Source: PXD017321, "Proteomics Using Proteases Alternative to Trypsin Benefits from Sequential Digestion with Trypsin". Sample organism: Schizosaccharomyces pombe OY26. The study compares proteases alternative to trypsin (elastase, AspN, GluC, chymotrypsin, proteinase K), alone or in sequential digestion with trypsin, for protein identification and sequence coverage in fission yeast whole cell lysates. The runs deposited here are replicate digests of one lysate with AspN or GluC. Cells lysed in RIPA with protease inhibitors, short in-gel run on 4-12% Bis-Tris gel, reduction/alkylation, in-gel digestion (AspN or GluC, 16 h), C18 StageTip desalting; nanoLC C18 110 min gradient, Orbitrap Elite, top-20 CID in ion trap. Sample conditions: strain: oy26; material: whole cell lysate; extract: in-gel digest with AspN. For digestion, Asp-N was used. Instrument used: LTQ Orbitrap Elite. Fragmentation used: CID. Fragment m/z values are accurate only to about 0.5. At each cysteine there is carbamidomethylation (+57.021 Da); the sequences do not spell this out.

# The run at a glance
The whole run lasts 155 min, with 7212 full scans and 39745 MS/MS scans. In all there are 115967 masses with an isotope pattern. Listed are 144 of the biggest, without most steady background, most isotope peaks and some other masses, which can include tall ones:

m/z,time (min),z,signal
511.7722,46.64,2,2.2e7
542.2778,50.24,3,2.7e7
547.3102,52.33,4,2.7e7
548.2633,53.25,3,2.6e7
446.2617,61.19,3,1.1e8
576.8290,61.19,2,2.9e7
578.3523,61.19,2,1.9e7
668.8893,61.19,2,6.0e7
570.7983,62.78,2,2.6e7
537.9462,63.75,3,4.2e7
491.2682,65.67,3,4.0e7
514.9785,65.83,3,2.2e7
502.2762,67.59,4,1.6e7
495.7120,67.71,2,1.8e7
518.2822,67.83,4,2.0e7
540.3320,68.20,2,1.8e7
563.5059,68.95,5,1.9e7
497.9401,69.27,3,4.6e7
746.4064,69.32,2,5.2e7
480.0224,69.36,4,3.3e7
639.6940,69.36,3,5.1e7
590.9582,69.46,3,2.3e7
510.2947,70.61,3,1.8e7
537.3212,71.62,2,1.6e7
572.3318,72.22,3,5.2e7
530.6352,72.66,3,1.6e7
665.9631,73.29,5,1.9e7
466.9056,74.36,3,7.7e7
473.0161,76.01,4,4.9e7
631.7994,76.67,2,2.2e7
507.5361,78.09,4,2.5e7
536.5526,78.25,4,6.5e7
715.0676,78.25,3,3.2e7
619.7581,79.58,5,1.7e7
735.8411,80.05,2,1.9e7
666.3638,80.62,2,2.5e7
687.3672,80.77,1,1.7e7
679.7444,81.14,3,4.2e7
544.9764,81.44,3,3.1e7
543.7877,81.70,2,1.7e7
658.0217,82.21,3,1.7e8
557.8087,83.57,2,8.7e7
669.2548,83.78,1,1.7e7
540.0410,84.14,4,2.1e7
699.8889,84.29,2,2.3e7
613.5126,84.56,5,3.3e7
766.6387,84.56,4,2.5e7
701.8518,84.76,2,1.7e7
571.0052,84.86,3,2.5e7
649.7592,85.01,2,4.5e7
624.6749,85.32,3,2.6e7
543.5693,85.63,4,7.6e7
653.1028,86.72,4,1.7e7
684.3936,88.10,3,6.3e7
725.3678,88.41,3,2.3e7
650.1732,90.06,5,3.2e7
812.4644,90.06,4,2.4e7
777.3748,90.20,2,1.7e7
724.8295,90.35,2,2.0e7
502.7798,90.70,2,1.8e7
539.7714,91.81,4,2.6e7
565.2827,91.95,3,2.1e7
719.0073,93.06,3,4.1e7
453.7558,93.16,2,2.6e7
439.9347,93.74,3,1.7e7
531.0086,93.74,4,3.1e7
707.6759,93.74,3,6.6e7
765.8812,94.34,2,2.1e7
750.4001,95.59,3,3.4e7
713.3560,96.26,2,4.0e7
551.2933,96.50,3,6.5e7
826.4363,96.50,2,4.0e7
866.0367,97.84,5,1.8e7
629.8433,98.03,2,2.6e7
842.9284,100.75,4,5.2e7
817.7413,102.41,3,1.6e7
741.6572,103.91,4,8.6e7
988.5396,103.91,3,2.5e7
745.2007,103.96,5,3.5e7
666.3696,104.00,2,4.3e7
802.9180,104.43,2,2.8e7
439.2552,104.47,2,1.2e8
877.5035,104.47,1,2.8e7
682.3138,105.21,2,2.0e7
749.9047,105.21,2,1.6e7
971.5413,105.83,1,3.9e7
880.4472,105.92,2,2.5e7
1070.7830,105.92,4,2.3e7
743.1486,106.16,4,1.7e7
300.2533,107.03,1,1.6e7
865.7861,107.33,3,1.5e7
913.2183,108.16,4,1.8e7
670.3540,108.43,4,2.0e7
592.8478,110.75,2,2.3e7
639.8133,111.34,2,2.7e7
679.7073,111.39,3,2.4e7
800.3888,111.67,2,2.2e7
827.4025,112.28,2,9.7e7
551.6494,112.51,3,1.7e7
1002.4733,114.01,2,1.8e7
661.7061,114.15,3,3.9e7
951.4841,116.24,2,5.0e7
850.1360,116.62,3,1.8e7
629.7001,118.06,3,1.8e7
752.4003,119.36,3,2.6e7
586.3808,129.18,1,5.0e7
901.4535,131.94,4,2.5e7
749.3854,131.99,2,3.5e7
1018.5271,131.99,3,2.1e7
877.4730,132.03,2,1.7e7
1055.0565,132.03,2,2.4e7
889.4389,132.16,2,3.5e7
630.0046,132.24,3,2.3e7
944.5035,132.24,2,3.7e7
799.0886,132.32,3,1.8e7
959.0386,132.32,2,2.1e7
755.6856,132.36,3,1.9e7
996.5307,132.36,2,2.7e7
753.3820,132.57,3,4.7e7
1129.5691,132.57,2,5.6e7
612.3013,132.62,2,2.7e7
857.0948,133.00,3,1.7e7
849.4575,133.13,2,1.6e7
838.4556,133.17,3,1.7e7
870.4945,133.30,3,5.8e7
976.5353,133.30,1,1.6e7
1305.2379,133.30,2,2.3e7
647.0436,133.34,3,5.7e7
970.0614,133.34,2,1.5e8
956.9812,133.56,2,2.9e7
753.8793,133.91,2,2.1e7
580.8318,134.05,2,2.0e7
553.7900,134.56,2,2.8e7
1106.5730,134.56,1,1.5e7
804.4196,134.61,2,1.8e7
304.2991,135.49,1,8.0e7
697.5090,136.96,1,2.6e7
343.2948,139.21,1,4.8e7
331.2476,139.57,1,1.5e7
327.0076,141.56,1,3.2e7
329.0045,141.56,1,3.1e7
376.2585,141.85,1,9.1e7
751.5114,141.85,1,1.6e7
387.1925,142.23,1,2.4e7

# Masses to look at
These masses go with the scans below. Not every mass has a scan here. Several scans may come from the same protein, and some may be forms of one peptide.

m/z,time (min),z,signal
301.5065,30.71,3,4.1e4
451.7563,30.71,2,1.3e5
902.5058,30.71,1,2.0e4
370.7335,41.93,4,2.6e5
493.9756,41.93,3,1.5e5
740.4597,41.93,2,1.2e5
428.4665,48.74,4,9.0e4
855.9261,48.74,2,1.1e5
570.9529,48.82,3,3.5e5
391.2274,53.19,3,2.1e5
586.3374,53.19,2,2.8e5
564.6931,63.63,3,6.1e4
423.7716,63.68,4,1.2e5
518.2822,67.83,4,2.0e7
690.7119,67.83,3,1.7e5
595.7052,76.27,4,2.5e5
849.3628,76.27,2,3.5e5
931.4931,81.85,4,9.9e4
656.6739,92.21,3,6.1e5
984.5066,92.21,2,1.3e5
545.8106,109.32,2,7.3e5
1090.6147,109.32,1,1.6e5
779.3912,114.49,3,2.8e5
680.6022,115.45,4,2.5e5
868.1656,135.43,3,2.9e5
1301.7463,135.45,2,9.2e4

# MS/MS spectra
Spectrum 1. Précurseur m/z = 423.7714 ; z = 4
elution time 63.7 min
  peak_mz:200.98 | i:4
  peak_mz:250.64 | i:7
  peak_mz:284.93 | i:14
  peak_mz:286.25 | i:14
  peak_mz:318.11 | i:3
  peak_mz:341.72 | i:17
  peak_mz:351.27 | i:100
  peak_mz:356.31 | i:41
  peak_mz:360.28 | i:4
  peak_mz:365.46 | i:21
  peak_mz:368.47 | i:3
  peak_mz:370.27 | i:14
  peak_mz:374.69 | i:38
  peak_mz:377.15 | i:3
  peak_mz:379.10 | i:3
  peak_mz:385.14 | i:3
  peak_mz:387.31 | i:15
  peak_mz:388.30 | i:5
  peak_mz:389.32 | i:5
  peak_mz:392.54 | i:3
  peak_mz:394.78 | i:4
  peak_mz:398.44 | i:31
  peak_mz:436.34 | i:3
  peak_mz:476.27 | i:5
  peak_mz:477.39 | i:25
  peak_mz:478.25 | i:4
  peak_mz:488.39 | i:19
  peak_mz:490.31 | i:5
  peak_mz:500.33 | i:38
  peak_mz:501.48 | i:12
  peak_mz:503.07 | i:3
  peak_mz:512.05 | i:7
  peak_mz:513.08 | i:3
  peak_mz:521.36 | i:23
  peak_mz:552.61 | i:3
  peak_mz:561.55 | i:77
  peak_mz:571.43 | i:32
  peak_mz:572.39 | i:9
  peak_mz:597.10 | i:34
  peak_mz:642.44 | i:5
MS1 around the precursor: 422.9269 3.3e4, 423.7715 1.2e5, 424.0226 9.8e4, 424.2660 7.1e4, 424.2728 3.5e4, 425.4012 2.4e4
What each peak is: 351.27 b9^3 | 561.55 b10^2 | 374.69 b10^3 | 500.33 b4 or y4 | 597.10 y11^2 or b11^2 | 571.43 y5 | 398.44 y11^3 or b11^3 | 477.39 b8^2 | 521.36 b14^3 | 488.39 b13^3 | 387.31 y3 | 370.27 y7^2 or y3-NH3 | 286.25 y5^2 | 572.39 y5 isotope | 388.30 y3 isotope | 642.44 y6
Interpretation: DKQKRVVVPAALRVL - almost certain

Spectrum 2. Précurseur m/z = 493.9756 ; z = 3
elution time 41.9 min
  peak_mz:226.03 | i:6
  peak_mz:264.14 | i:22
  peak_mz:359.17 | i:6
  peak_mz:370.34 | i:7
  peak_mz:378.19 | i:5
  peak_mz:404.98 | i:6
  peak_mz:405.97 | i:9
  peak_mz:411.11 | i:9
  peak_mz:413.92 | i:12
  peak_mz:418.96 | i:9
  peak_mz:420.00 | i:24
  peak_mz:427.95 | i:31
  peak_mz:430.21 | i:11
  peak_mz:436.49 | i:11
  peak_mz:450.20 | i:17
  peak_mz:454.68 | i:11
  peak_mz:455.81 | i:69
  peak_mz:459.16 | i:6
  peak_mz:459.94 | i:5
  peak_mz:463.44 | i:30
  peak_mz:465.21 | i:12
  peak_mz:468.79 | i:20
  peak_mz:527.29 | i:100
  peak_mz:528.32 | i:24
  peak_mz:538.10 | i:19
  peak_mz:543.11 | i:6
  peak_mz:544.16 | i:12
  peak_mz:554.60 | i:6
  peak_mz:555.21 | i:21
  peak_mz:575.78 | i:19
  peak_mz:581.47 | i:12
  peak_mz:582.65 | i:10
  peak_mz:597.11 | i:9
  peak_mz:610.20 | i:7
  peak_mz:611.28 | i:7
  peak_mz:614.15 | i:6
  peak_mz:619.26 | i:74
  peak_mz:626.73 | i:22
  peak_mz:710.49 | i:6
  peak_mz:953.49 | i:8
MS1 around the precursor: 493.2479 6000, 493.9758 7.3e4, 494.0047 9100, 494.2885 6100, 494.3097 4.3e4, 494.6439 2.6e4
What each peak is: 527.29 y5 | 619.26 y11^2 | 455.81 y12^3 | 427.95 b7^2 | 528.32 y5 isotope | 264.14 y5^2 | 555.21 y10^2 | 468.79 b8-NH3^2 or b8-H2O^2 | 430.21 y4 | 597.11 b11^2 | 418.96 b7-H2O^2 | 953.49 b8 | 226.03 b2-H2O | 359.17 y3 | 378.19 b6^2
Interpretation: DKQKRVVVPAALR - almost certain

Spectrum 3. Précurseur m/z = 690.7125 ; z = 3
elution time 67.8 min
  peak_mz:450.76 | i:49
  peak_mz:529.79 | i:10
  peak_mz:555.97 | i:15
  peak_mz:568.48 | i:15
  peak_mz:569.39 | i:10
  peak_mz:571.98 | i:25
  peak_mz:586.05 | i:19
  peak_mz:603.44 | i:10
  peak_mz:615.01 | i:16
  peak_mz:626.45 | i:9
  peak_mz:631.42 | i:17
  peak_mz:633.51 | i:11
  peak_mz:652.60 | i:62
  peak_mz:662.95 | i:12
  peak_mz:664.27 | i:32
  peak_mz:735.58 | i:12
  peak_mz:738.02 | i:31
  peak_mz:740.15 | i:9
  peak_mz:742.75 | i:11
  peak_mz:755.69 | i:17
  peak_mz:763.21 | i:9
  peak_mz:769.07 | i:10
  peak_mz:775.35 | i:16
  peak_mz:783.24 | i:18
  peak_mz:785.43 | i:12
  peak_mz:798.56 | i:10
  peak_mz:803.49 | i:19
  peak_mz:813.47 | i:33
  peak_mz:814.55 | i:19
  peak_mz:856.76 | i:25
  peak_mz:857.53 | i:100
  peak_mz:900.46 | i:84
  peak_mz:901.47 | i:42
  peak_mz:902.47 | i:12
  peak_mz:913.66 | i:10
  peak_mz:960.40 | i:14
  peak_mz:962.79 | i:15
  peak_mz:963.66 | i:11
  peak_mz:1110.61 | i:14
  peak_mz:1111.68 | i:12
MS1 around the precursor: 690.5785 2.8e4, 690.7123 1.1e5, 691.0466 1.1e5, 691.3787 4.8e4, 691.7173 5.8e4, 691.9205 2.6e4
What each peak is: 900.46 y7 | 652.60 y16^3 | 450.76 y7^2 | 901.47 y7 isotope | 856.76 b14^2 or y14^2 | 803.49 y6 | 586.05 b10^2 | 783.24 b13^2 | 962.79 b16^2 | 555.97 y9^2 | 1110.61 y9 | 960.40 b8 | 785.43 y6-H2O | 1111.68 y9 isotope
Interpretation: DNKPTKIYPLPHCFIVK - highly likely

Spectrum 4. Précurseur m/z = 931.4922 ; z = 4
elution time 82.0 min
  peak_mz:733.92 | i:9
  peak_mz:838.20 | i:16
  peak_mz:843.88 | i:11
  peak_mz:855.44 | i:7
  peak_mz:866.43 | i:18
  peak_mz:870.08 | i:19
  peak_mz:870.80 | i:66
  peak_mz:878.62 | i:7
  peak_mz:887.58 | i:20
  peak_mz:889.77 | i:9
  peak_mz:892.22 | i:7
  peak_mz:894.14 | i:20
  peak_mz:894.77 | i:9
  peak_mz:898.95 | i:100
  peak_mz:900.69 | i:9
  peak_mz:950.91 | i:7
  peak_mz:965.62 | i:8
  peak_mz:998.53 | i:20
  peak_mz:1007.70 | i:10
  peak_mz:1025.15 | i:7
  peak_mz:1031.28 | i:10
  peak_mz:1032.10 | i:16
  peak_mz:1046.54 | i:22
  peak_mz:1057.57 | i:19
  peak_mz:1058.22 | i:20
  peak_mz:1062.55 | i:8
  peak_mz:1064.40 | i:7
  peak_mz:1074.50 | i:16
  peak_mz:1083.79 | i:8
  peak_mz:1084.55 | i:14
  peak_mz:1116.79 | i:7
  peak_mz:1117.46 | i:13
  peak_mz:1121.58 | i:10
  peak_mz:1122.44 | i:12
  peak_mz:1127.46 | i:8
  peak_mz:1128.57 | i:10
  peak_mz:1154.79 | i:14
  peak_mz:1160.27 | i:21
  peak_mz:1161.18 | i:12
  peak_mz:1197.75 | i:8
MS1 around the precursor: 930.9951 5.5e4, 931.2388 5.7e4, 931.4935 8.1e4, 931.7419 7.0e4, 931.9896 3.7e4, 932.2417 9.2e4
What each peak is: 898.95 b16^2 | 1057.57 b19^2 | 1128.57 y20^2 | 1121.58 b20^2 | 733.92 b13^2
Interpretation: DLITTCLGGRNHKCAVAFVKTGKPMHVVEQELL picked at isotope +1 - highly likely

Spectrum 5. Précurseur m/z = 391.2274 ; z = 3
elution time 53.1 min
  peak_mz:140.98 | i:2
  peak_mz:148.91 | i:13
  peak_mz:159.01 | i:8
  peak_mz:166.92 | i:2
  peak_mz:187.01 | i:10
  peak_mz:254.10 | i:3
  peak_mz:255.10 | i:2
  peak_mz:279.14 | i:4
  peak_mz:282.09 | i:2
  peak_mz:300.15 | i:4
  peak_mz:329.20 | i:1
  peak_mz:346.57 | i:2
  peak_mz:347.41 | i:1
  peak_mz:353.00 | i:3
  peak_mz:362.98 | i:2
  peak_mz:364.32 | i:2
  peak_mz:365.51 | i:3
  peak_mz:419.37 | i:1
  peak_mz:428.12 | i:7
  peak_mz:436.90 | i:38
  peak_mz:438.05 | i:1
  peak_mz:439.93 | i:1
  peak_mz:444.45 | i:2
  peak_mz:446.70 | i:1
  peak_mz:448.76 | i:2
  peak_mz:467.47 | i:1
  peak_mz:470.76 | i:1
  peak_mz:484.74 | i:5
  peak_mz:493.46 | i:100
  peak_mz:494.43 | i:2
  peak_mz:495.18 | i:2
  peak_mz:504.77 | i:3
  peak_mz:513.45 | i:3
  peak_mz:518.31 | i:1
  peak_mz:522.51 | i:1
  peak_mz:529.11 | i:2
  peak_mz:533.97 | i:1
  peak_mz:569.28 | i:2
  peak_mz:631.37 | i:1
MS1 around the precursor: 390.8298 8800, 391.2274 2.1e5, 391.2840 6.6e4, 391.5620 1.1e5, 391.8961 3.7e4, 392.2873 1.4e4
What each peak is: 493.46 y8^2 | 436.90 y7^2 | 187.01 b2 | 159.01 a2 | 300.15 b3 | 254.10 y6^3 | 513.45 b9^2 | 353.00 y9^3
Interpretation: DALIKIKNEQ - almost certain

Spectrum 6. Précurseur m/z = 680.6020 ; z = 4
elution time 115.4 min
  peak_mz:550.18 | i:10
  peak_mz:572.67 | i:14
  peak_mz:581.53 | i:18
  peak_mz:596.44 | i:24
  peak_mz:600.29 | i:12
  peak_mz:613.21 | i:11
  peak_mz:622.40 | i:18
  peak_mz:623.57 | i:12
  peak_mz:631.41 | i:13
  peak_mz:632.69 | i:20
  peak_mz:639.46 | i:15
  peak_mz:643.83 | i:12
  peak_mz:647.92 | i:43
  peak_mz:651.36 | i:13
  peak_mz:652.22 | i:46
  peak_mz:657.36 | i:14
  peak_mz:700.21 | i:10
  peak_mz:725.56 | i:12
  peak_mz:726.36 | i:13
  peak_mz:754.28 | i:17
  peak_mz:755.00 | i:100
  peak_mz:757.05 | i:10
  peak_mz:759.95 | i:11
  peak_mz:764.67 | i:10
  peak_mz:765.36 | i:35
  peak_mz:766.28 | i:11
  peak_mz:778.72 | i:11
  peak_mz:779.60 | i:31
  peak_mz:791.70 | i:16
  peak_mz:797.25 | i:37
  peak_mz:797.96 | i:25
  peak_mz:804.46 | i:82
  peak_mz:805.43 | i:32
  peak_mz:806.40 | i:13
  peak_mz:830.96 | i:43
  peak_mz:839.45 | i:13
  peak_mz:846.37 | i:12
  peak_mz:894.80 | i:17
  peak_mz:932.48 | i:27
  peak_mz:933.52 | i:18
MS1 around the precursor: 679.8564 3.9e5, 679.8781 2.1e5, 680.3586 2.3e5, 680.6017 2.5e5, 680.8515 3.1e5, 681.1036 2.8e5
What each peak is: 804.46 y6 | 797.25 y20^3 | 765.36 b14^2 | 805.43 y6 isotope | 932.48 y7 | 933.52 y7 isotope | 894.80 b16^2 | 657.36 y5 | 643.83 b12^2 | 600.29 y4
Interpretation: DNTKSAVMRIGLLEMQKFGRMFF - almost certain

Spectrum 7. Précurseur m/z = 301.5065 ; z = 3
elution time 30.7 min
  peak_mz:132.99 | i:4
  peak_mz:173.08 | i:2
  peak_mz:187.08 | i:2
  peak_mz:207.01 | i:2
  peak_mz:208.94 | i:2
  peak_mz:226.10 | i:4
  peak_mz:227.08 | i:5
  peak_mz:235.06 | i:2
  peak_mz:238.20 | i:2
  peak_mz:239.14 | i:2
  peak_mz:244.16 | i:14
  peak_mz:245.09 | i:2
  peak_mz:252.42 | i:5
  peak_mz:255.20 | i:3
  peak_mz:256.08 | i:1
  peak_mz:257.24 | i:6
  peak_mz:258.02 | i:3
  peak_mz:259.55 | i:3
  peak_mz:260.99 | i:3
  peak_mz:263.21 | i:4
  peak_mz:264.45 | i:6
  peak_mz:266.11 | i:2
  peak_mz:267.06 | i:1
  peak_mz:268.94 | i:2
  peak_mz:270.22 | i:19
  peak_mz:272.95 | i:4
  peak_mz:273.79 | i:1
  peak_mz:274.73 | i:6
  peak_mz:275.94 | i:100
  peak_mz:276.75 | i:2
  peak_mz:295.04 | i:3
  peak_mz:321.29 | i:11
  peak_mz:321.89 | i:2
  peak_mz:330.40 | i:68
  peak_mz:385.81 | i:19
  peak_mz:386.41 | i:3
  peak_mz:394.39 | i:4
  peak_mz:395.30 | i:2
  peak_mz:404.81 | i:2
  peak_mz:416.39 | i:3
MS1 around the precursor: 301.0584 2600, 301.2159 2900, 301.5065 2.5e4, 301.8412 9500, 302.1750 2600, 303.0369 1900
What each peak is: 330.40 y6^2 | 270.22 y2-H2O | 321.29 y6-H2O^2 | 394.39 y7^2
Interpretation: DQATAKRL - almost certain

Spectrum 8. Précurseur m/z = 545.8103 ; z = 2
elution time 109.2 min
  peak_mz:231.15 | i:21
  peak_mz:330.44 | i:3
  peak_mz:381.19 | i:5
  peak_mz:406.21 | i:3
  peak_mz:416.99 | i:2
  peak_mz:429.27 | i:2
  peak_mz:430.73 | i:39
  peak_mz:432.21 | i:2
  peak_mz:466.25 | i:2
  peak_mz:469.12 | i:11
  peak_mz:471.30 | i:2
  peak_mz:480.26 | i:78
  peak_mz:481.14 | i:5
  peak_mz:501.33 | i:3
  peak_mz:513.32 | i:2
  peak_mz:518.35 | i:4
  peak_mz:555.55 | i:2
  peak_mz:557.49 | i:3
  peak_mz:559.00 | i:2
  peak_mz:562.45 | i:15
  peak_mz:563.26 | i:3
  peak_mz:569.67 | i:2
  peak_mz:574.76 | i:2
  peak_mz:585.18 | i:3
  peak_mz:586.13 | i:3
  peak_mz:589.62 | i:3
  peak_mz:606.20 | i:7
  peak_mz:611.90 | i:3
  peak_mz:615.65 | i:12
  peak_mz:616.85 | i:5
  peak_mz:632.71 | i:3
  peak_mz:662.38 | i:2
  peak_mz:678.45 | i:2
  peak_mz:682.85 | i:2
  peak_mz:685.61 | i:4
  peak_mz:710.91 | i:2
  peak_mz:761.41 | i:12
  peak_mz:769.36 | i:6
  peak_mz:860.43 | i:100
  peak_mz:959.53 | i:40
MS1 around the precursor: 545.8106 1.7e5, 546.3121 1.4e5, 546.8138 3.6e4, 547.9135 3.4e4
What each peak is: 860.43 b7 | 480.26 b8^2 | 959.53 b8 | 430.73 b7^2 | 231.15 y2 or a2 | 761.41 b6 | 685.61 y6 | 406.21 b3 | 557.49 y5 | 330.44 y3 | 429.27 y4 | 416.99 y7^2 | 662.38 b5
Interpretation: (+42.01)-SEFQKVVVI - almost certain

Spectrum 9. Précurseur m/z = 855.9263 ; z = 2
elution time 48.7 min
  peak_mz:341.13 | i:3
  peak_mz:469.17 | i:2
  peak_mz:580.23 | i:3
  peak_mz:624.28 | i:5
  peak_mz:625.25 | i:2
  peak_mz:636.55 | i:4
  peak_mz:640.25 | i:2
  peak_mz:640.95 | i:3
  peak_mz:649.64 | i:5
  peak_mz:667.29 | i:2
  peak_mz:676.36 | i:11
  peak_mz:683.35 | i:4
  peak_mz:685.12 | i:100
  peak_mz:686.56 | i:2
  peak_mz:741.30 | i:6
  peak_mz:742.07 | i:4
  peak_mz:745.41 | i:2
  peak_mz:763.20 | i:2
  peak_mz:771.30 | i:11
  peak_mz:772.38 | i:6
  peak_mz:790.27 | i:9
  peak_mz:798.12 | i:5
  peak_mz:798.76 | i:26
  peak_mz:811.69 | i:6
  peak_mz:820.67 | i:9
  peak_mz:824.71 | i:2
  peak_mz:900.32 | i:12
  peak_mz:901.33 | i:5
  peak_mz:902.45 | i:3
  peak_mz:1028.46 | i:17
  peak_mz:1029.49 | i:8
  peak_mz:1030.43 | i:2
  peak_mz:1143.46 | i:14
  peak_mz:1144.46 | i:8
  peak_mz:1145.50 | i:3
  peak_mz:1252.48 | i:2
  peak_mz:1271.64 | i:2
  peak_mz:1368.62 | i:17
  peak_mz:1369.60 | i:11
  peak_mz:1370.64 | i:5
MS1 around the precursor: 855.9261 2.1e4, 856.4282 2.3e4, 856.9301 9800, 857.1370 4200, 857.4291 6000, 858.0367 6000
What each peak is: 685.12 y11^2 | 798.76 y13^2 | 1028.46 y8 | 1368.62 y11 | 1143.46 y9 | 900.32 y7 | 771.30 y6 | 1369.60 y11 isotope | 1029.49 y8 isotope | 1144.46 y9 isotope | 772.38 y6 isotope | 741.30 y12^2 | 624.28 y5 | 901.33 y7 isotope | 683.35 b6 | 1271.64 y10 | 625.25 y5 isotope
Interpretation: DNIPKDKEFYQSRA - almost certain

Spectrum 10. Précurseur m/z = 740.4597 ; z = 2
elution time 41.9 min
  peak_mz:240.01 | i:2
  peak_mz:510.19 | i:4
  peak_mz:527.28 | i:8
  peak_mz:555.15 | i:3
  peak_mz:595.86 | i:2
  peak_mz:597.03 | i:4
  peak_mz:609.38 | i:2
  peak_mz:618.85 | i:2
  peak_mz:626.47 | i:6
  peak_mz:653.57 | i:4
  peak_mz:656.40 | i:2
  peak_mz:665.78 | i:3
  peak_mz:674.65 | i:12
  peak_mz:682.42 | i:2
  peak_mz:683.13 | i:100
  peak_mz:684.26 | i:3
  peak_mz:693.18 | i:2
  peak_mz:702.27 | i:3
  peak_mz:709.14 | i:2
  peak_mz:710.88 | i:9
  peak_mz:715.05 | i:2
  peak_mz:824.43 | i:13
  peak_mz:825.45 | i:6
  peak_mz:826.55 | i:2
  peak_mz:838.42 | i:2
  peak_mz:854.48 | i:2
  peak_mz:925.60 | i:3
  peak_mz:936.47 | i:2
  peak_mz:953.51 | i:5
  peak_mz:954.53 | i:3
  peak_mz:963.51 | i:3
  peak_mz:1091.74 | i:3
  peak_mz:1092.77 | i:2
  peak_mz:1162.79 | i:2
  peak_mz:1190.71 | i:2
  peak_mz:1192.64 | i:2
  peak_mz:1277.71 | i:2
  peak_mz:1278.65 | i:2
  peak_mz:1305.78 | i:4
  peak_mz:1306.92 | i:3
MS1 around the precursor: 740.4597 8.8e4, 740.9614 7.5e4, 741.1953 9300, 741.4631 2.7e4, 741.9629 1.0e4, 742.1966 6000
The same neutral mass as scan 2, in a different charge state and at about the same time. The peaks in common include that scan's b8, y5 and y11^2.
What each peak is: 683.13 y12^2 | 824.43 y8 | 674.65 y12-NH3^2 | 527.28 y5 | 626.47 y6 | 825.45 y8 isotope | 953.51 b8 | 1305.78 b12 | 510.19 y5-NH3 | 963.51 y9-NH3 | 1091.74 y10-NH3 | 1306.92 b12 isotope | 954.53 b8 isotope | 925.60 a8 | 1277.71 a12 | 1192.64 b11 | 656.40 b5 | 618.85 y11^2 | 1092.77 y10-NH3 isotope | 854.48 b7 | 936.47 b8-NH3
Interpretation: DKQKRVVVPAALR - almost certain

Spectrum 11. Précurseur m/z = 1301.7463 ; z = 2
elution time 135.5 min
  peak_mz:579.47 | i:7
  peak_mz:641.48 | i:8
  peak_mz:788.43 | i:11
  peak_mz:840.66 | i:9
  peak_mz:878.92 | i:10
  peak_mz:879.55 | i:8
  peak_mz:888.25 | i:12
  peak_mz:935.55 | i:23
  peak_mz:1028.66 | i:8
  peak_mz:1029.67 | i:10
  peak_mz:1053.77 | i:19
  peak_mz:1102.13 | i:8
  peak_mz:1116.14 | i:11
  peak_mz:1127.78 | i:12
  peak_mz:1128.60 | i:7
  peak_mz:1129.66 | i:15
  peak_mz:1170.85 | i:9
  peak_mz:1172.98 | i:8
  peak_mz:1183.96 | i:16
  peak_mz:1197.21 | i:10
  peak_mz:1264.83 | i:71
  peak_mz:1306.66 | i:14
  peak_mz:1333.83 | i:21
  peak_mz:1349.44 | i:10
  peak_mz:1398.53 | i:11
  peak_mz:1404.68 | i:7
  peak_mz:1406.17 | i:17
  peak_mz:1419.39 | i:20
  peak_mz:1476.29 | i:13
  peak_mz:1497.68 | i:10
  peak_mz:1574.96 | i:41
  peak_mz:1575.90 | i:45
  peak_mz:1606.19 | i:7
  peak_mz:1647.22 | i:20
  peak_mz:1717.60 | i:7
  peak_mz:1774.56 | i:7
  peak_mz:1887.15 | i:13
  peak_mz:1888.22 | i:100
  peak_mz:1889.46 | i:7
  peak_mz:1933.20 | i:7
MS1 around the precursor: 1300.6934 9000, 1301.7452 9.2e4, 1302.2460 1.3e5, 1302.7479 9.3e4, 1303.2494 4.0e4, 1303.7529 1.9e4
What each peak is: 1575.90 b17 isotope | 1574.96 b17 | 1887.15 b21 | 1127.78 y12 | 1028.66 y11 | 1404.68 b15 | 1128.60 y12 isotope | 1933.20 y21-H2O
Interpretation: DVPGVALGGALKNIVAVAAGIIDGLELG - about even

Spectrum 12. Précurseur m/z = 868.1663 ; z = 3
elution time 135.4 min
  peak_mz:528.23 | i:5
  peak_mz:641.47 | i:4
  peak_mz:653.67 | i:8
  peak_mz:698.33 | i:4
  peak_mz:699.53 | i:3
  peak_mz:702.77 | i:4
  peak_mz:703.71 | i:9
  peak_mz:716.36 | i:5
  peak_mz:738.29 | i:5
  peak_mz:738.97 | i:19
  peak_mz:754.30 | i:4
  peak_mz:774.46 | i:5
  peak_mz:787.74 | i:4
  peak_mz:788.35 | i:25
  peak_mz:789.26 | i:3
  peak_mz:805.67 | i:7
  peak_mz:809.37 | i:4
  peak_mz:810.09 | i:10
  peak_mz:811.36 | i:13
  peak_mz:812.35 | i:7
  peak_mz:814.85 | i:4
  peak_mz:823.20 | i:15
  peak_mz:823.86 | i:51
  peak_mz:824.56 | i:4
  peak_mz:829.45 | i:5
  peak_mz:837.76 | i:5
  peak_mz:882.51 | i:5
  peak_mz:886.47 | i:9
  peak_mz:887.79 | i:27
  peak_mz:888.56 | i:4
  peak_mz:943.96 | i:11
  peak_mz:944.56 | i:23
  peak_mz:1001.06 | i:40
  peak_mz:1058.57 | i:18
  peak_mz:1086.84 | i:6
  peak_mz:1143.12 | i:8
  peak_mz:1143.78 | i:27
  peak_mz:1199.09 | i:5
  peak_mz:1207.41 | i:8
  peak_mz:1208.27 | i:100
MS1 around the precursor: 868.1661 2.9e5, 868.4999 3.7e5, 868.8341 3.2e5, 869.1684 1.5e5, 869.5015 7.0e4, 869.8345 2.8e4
What each peak is: 823.86 b18^2 | 1001.06 b22^2 | 887.79 b20^2 | 788.35 b17^2 | 1058.57 b23^2 | 811.36 y8-H2O | 943.96 b21^2 | 886.47 y9 | 653.67 b14^2 | 1143.12 b25^2 | 812.35 y8-H2O isotope | 1086.84 b24^2 | 829.45 y8 | 716.36 y7 | 698.33 y7-H2O
Interpretation: DVPGVALGGALKNIVAVAAGIIDGLELG - almost certain

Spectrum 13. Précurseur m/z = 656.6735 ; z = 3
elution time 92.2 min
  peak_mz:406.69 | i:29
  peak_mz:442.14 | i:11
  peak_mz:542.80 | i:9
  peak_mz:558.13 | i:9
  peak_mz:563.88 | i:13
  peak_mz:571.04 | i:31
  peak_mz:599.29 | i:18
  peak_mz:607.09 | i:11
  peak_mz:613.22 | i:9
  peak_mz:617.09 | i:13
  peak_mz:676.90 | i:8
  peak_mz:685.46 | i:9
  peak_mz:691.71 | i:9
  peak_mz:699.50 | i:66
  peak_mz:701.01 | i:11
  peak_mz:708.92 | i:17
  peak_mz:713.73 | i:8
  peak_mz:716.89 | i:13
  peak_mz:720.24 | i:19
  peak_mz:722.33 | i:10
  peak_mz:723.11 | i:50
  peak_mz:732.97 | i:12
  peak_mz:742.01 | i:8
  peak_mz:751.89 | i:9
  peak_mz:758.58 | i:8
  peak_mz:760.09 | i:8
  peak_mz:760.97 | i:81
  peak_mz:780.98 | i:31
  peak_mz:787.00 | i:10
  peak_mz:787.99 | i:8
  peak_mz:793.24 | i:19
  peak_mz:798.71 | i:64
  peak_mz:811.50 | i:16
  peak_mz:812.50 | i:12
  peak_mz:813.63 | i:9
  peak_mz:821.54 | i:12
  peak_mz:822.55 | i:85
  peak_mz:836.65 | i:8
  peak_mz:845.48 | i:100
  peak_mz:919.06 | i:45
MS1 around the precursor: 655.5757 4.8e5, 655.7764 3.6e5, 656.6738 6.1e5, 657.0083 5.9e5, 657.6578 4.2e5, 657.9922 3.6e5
What each peak is: 845.48 b16^2 | 699.50 b14^2 | 919.06 b17^2 | 780.98 b15^2 | 571.04 y4 | 836.65 b16-H2O^2 | 713.73 y13^2
Interpretation: DGQKLQGAATAKEVYEFL - highly likely

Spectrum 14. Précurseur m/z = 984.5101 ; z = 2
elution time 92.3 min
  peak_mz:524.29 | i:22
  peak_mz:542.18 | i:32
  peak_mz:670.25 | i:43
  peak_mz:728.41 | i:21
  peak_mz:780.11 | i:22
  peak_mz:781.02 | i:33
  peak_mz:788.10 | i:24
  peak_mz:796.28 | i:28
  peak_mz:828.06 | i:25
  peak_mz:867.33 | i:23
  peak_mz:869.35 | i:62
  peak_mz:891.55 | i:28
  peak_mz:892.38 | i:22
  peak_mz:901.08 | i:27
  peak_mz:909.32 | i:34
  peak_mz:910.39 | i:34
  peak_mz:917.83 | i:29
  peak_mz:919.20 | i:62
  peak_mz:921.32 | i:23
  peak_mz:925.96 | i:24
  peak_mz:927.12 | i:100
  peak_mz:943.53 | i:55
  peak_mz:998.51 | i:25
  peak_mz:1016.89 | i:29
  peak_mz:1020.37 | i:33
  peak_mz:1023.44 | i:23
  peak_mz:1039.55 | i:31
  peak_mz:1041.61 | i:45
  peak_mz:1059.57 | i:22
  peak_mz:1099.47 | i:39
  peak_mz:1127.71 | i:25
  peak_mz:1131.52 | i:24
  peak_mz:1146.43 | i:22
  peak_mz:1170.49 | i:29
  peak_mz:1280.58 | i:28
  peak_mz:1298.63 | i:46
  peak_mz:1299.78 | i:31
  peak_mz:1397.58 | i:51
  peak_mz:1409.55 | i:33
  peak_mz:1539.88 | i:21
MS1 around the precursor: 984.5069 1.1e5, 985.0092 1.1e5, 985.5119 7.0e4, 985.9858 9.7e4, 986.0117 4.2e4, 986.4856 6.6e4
What each peak is: 927.12 y17^2 | 869.35 b9 | 1397.58 b14 | 1298.63 y12 | 670.25 y5 or b6 | 1099.47 y9 | 781.02 b15^2 | 542.18 b5 | 1299.78 y12 isotope | 1170.49 y10 | 1280.58 b13-H2O or y12-H2O | 998.51 y8 | 1023.44 b11-H2O | 524.29 b5-H2O | 1539.88 y14
Interpretation: DGQKLQGAATAKEVYEFL - almost certain

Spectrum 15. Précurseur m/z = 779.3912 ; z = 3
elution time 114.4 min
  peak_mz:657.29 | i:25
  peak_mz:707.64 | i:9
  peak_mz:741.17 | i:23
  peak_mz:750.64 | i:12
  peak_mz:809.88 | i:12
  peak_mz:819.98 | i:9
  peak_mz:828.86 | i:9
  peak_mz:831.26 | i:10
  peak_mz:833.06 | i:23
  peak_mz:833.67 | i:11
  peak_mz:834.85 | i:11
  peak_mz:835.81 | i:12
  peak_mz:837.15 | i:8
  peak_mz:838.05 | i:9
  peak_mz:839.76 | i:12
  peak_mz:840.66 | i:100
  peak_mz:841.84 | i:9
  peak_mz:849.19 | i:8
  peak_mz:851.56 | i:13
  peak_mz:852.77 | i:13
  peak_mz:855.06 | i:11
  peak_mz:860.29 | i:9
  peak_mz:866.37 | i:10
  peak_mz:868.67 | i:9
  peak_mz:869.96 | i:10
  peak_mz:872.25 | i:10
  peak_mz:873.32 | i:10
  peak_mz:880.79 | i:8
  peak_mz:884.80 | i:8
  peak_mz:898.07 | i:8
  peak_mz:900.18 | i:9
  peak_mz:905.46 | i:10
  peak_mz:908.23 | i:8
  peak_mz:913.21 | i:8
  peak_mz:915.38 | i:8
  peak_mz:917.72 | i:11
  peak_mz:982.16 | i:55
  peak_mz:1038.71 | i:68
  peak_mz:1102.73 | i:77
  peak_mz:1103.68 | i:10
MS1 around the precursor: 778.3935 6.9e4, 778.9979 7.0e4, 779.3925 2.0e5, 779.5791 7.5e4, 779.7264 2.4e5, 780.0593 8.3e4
What each peak is: 840.66 b13^2 | 1102.73 b17^2 | 1038.71 b16^2 | 982.16 b15^2 | 657.29 y5 | 849.19 y13^2
Interpretation: DLTYFYKQYKSIEPWLQN - highly likely

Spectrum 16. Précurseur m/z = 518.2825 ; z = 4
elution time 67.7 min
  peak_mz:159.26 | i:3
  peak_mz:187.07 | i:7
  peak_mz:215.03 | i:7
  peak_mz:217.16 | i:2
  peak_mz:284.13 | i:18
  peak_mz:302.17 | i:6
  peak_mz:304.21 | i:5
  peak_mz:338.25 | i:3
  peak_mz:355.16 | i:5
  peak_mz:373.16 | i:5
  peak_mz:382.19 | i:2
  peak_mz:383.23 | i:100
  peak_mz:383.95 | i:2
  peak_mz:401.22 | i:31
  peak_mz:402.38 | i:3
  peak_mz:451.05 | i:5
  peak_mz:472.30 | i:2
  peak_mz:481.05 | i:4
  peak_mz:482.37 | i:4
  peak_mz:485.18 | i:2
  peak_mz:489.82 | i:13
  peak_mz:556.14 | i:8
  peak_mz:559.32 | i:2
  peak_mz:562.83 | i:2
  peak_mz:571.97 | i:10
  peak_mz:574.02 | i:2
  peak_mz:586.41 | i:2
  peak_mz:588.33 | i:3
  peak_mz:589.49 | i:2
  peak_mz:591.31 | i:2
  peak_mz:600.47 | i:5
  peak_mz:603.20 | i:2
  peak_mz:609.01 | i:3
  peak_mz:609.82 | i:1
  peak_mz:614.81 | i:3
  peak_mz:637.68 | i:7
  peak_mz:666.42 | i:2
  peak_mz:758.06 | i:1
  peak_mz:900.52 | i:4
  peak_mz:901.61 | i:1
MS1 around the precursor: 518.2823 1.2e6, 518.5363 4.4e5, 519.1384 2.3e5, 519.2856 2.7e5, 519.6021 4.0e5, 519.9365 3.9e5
What each peak is: 571.97 y14^3 | 637.68 y10^2 | 481.05 b8^2 | 900.52 y7 | 901.61 y7 isotope
Interpretation: DNKPTKIYPLPHCFIVK - highly likely

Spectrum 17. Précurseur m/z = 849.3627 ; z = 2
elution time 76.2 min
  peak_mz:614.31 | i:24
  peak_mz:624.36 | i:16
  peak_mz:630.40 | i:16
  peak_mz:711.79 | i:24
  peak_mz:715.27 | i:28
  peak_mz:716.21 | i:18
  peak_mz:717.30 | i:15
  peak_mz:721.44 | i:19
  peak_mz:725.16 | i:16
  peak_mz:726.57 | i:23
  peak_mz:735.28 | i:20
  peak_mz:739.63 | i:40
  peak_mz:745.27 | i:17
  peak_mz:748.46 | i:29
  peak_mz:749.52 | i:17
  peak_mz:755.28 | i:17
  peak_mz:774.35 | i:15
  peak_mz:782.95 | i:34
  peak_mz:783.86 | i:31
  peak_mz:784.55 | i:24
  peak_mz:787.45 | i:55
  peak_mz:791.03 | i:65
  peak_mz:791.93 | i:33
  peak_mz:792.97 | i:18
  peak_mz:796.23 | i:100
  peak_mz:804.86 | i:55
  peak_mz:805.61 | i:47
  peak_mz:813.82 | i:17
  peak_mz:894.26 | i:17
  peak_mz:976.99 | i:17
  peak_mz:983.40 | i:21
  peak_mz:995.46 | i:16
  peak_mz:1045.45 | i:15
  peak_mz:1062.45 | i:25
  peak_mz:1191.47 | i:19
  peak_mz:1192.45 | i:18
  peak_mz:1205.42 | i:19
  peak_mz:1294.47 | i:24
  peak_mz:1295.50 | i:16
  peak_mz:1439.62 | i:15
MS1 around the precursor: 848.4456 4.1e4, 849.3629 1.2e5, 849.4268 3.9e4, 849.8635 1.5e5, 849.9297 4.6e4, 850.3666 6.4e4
What each peak is: 804.86 b14^2 | 782.95 y14-H2O^2 | 748.46 b13^2 | 715.27 b6 | 1062.45 b9 | 1294.47 y12 | 711.79 y13^2 | 614.31 b5 | 983.40 y9 | 1191.47 b10 | 1192.45 b10 isotope | 1295.50 y12 isotope | 1045.45 b9-NH3
Interpretation: DCKPLTMSEESCGIA - almost certain

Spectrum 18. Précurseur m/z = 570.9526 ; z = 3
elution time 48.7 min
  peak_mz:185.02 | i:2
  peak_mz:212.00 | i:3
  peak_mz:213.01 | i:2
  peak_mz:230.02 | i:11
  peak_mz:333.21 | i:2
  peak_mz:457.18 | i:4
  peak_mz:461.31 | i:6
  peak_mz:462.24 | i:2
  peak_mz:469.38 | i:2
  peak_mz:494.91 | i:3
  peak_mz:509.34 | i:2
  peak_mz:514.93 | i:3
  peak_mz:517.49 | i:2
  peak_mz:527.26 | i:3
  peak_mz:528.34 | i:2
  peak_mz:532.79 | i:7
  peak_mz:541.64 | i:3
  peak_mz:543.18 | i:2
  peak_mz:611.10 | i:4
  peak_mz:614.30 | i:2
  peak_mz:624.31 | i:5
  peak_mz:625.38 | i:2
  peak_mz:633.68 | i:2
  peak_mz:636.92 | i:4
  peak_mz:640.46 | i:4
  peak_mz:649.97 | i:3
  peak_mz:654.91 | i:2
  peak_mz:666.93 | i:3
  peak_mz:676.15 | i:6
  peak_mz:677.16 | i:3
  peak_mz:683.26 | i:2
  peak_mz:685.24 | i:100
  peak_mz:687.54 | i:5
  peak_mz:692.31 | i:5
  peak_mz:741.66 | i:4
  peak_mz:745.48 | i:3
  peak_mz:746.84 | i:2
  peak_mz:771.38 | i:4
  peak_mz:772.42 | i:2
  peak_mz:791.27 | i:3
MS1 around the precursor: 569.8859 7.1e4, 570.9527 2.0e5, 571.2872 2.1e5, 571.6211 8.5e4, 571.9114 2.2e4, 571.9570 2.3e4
Same neutral mass as scan 9, at another charge and at about the same time. Recurring here: that scan's y5, y6, y11^2 and y12^2.
What each peak is: 685.24 y11^2 | 230.02 b2 | 461.31 y4 | 624.31 y5 | 741.66 y12^2 | 771.38 y6 | 514.93 y8^2 | 625.38 y5 isotope | 462.24 y4 isotope | 772.42 y6 isotope
Interpretation: DNIPKDKEFYQSRA - almost certain

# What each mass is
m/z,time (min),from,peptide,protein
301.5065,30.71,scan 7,DQATAKRL,sdh2
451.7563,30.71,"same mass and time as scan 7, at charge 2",DQATAKRL,sdh2
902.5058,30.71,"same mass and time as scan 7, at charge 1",DQATAKRL,sdh2
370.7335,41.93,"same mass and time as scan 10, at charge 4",DKQKRVVVPAALR,rpl1602 (or a close relative)
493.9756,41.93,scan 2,DKQKRVVVPAALR,rpl1602 (or a close relative)
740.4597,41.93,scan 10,DKQKRVVVPAALR,rpl1602 (or a close relative)
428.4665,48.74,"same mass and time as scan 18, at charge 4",DNIPKDKEFYQSRA,sdh2
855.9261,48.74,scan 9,DNIPKDKEFYQSRA,sdh2
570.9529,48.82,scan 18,DNIPKDKEFYQSRA,sdh2
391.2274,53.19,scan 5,DALIKIKNEQ,sdh2
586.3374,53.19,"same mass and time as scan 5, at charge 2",DALIKIKNEQ,sdh2
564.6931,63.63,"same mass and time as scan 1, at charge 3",DKQKRVVVPAALRVL,rpl1602 (or a close relative)
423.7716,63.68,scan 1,DKQKRVVVPAALRVL,rpl1602 (or a close relative)
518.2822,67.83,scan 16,DNKPTKIYPLPHCFIVK,sdh2
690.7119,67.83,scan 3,DNKPTKIYPLPHCFIVK,sdh2
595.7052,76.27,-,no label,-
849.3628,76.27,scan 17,DCKPLTMSEESCGIA,gpd2
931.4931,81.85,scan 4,DLITTCLGGRNHKCAVAFVKTGKPMHVVEQELL picked at isotope +1,gpd2
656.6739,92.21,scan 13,DGQKLQGAATAKEVYEFL,gpd2
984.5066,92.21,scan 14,DGQKLQGAATAKEVYEFL,gpd2
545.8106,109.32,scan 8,(+42.01)-SEFQKVVVI,rpl1602 (or a close relative)
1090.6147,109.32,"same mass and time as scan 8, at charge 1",(+42.01)-SEFQKVVVI,rpl1602 (or a close relative)
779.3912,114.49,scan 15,DLTYFYKQYKSIEPWLQN,sdh2
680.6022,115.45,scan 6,DNTKSAVMRIGLLEMQKFGRMFF,gpd2
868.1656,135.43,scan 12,DVPGVALGGALKNIVAVAAGIIDGLELG,gpd2
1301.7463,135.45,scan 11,DVPGVALGGALKNIVAVAAGIIDGLELG (uncertain),"gpd2, if the peptide is right"

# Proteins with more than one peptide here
- Scans 1, 2, 8 and 10: 3 peptides of Large ribosomal subunit protein uL13A (rpl1602, O42848). These scans cover residues 2-10 and 114-128 of its 197 residues. Each could also come from a close relative.
- Scans 3, 5, 7, 9, 15, 16 and 18: 5 peptides of Succinate dehydrogenase [ubiquinone] iron-sulfur subunit, mitochondrial (sdh2, P21911). These scans cover residues 79-88, 125-141, 146-177 and 226-233 of its 275 residues.
- Scans 4, 6, 12, 13, 14 and 17: 5 peptides of Glycerol-3-phosphate dehydrogenase [NAD(+)] 2 (gpd2, Q09845). These scans cover residues 225-341 of its 373 residues. Scan 11 may belong here too.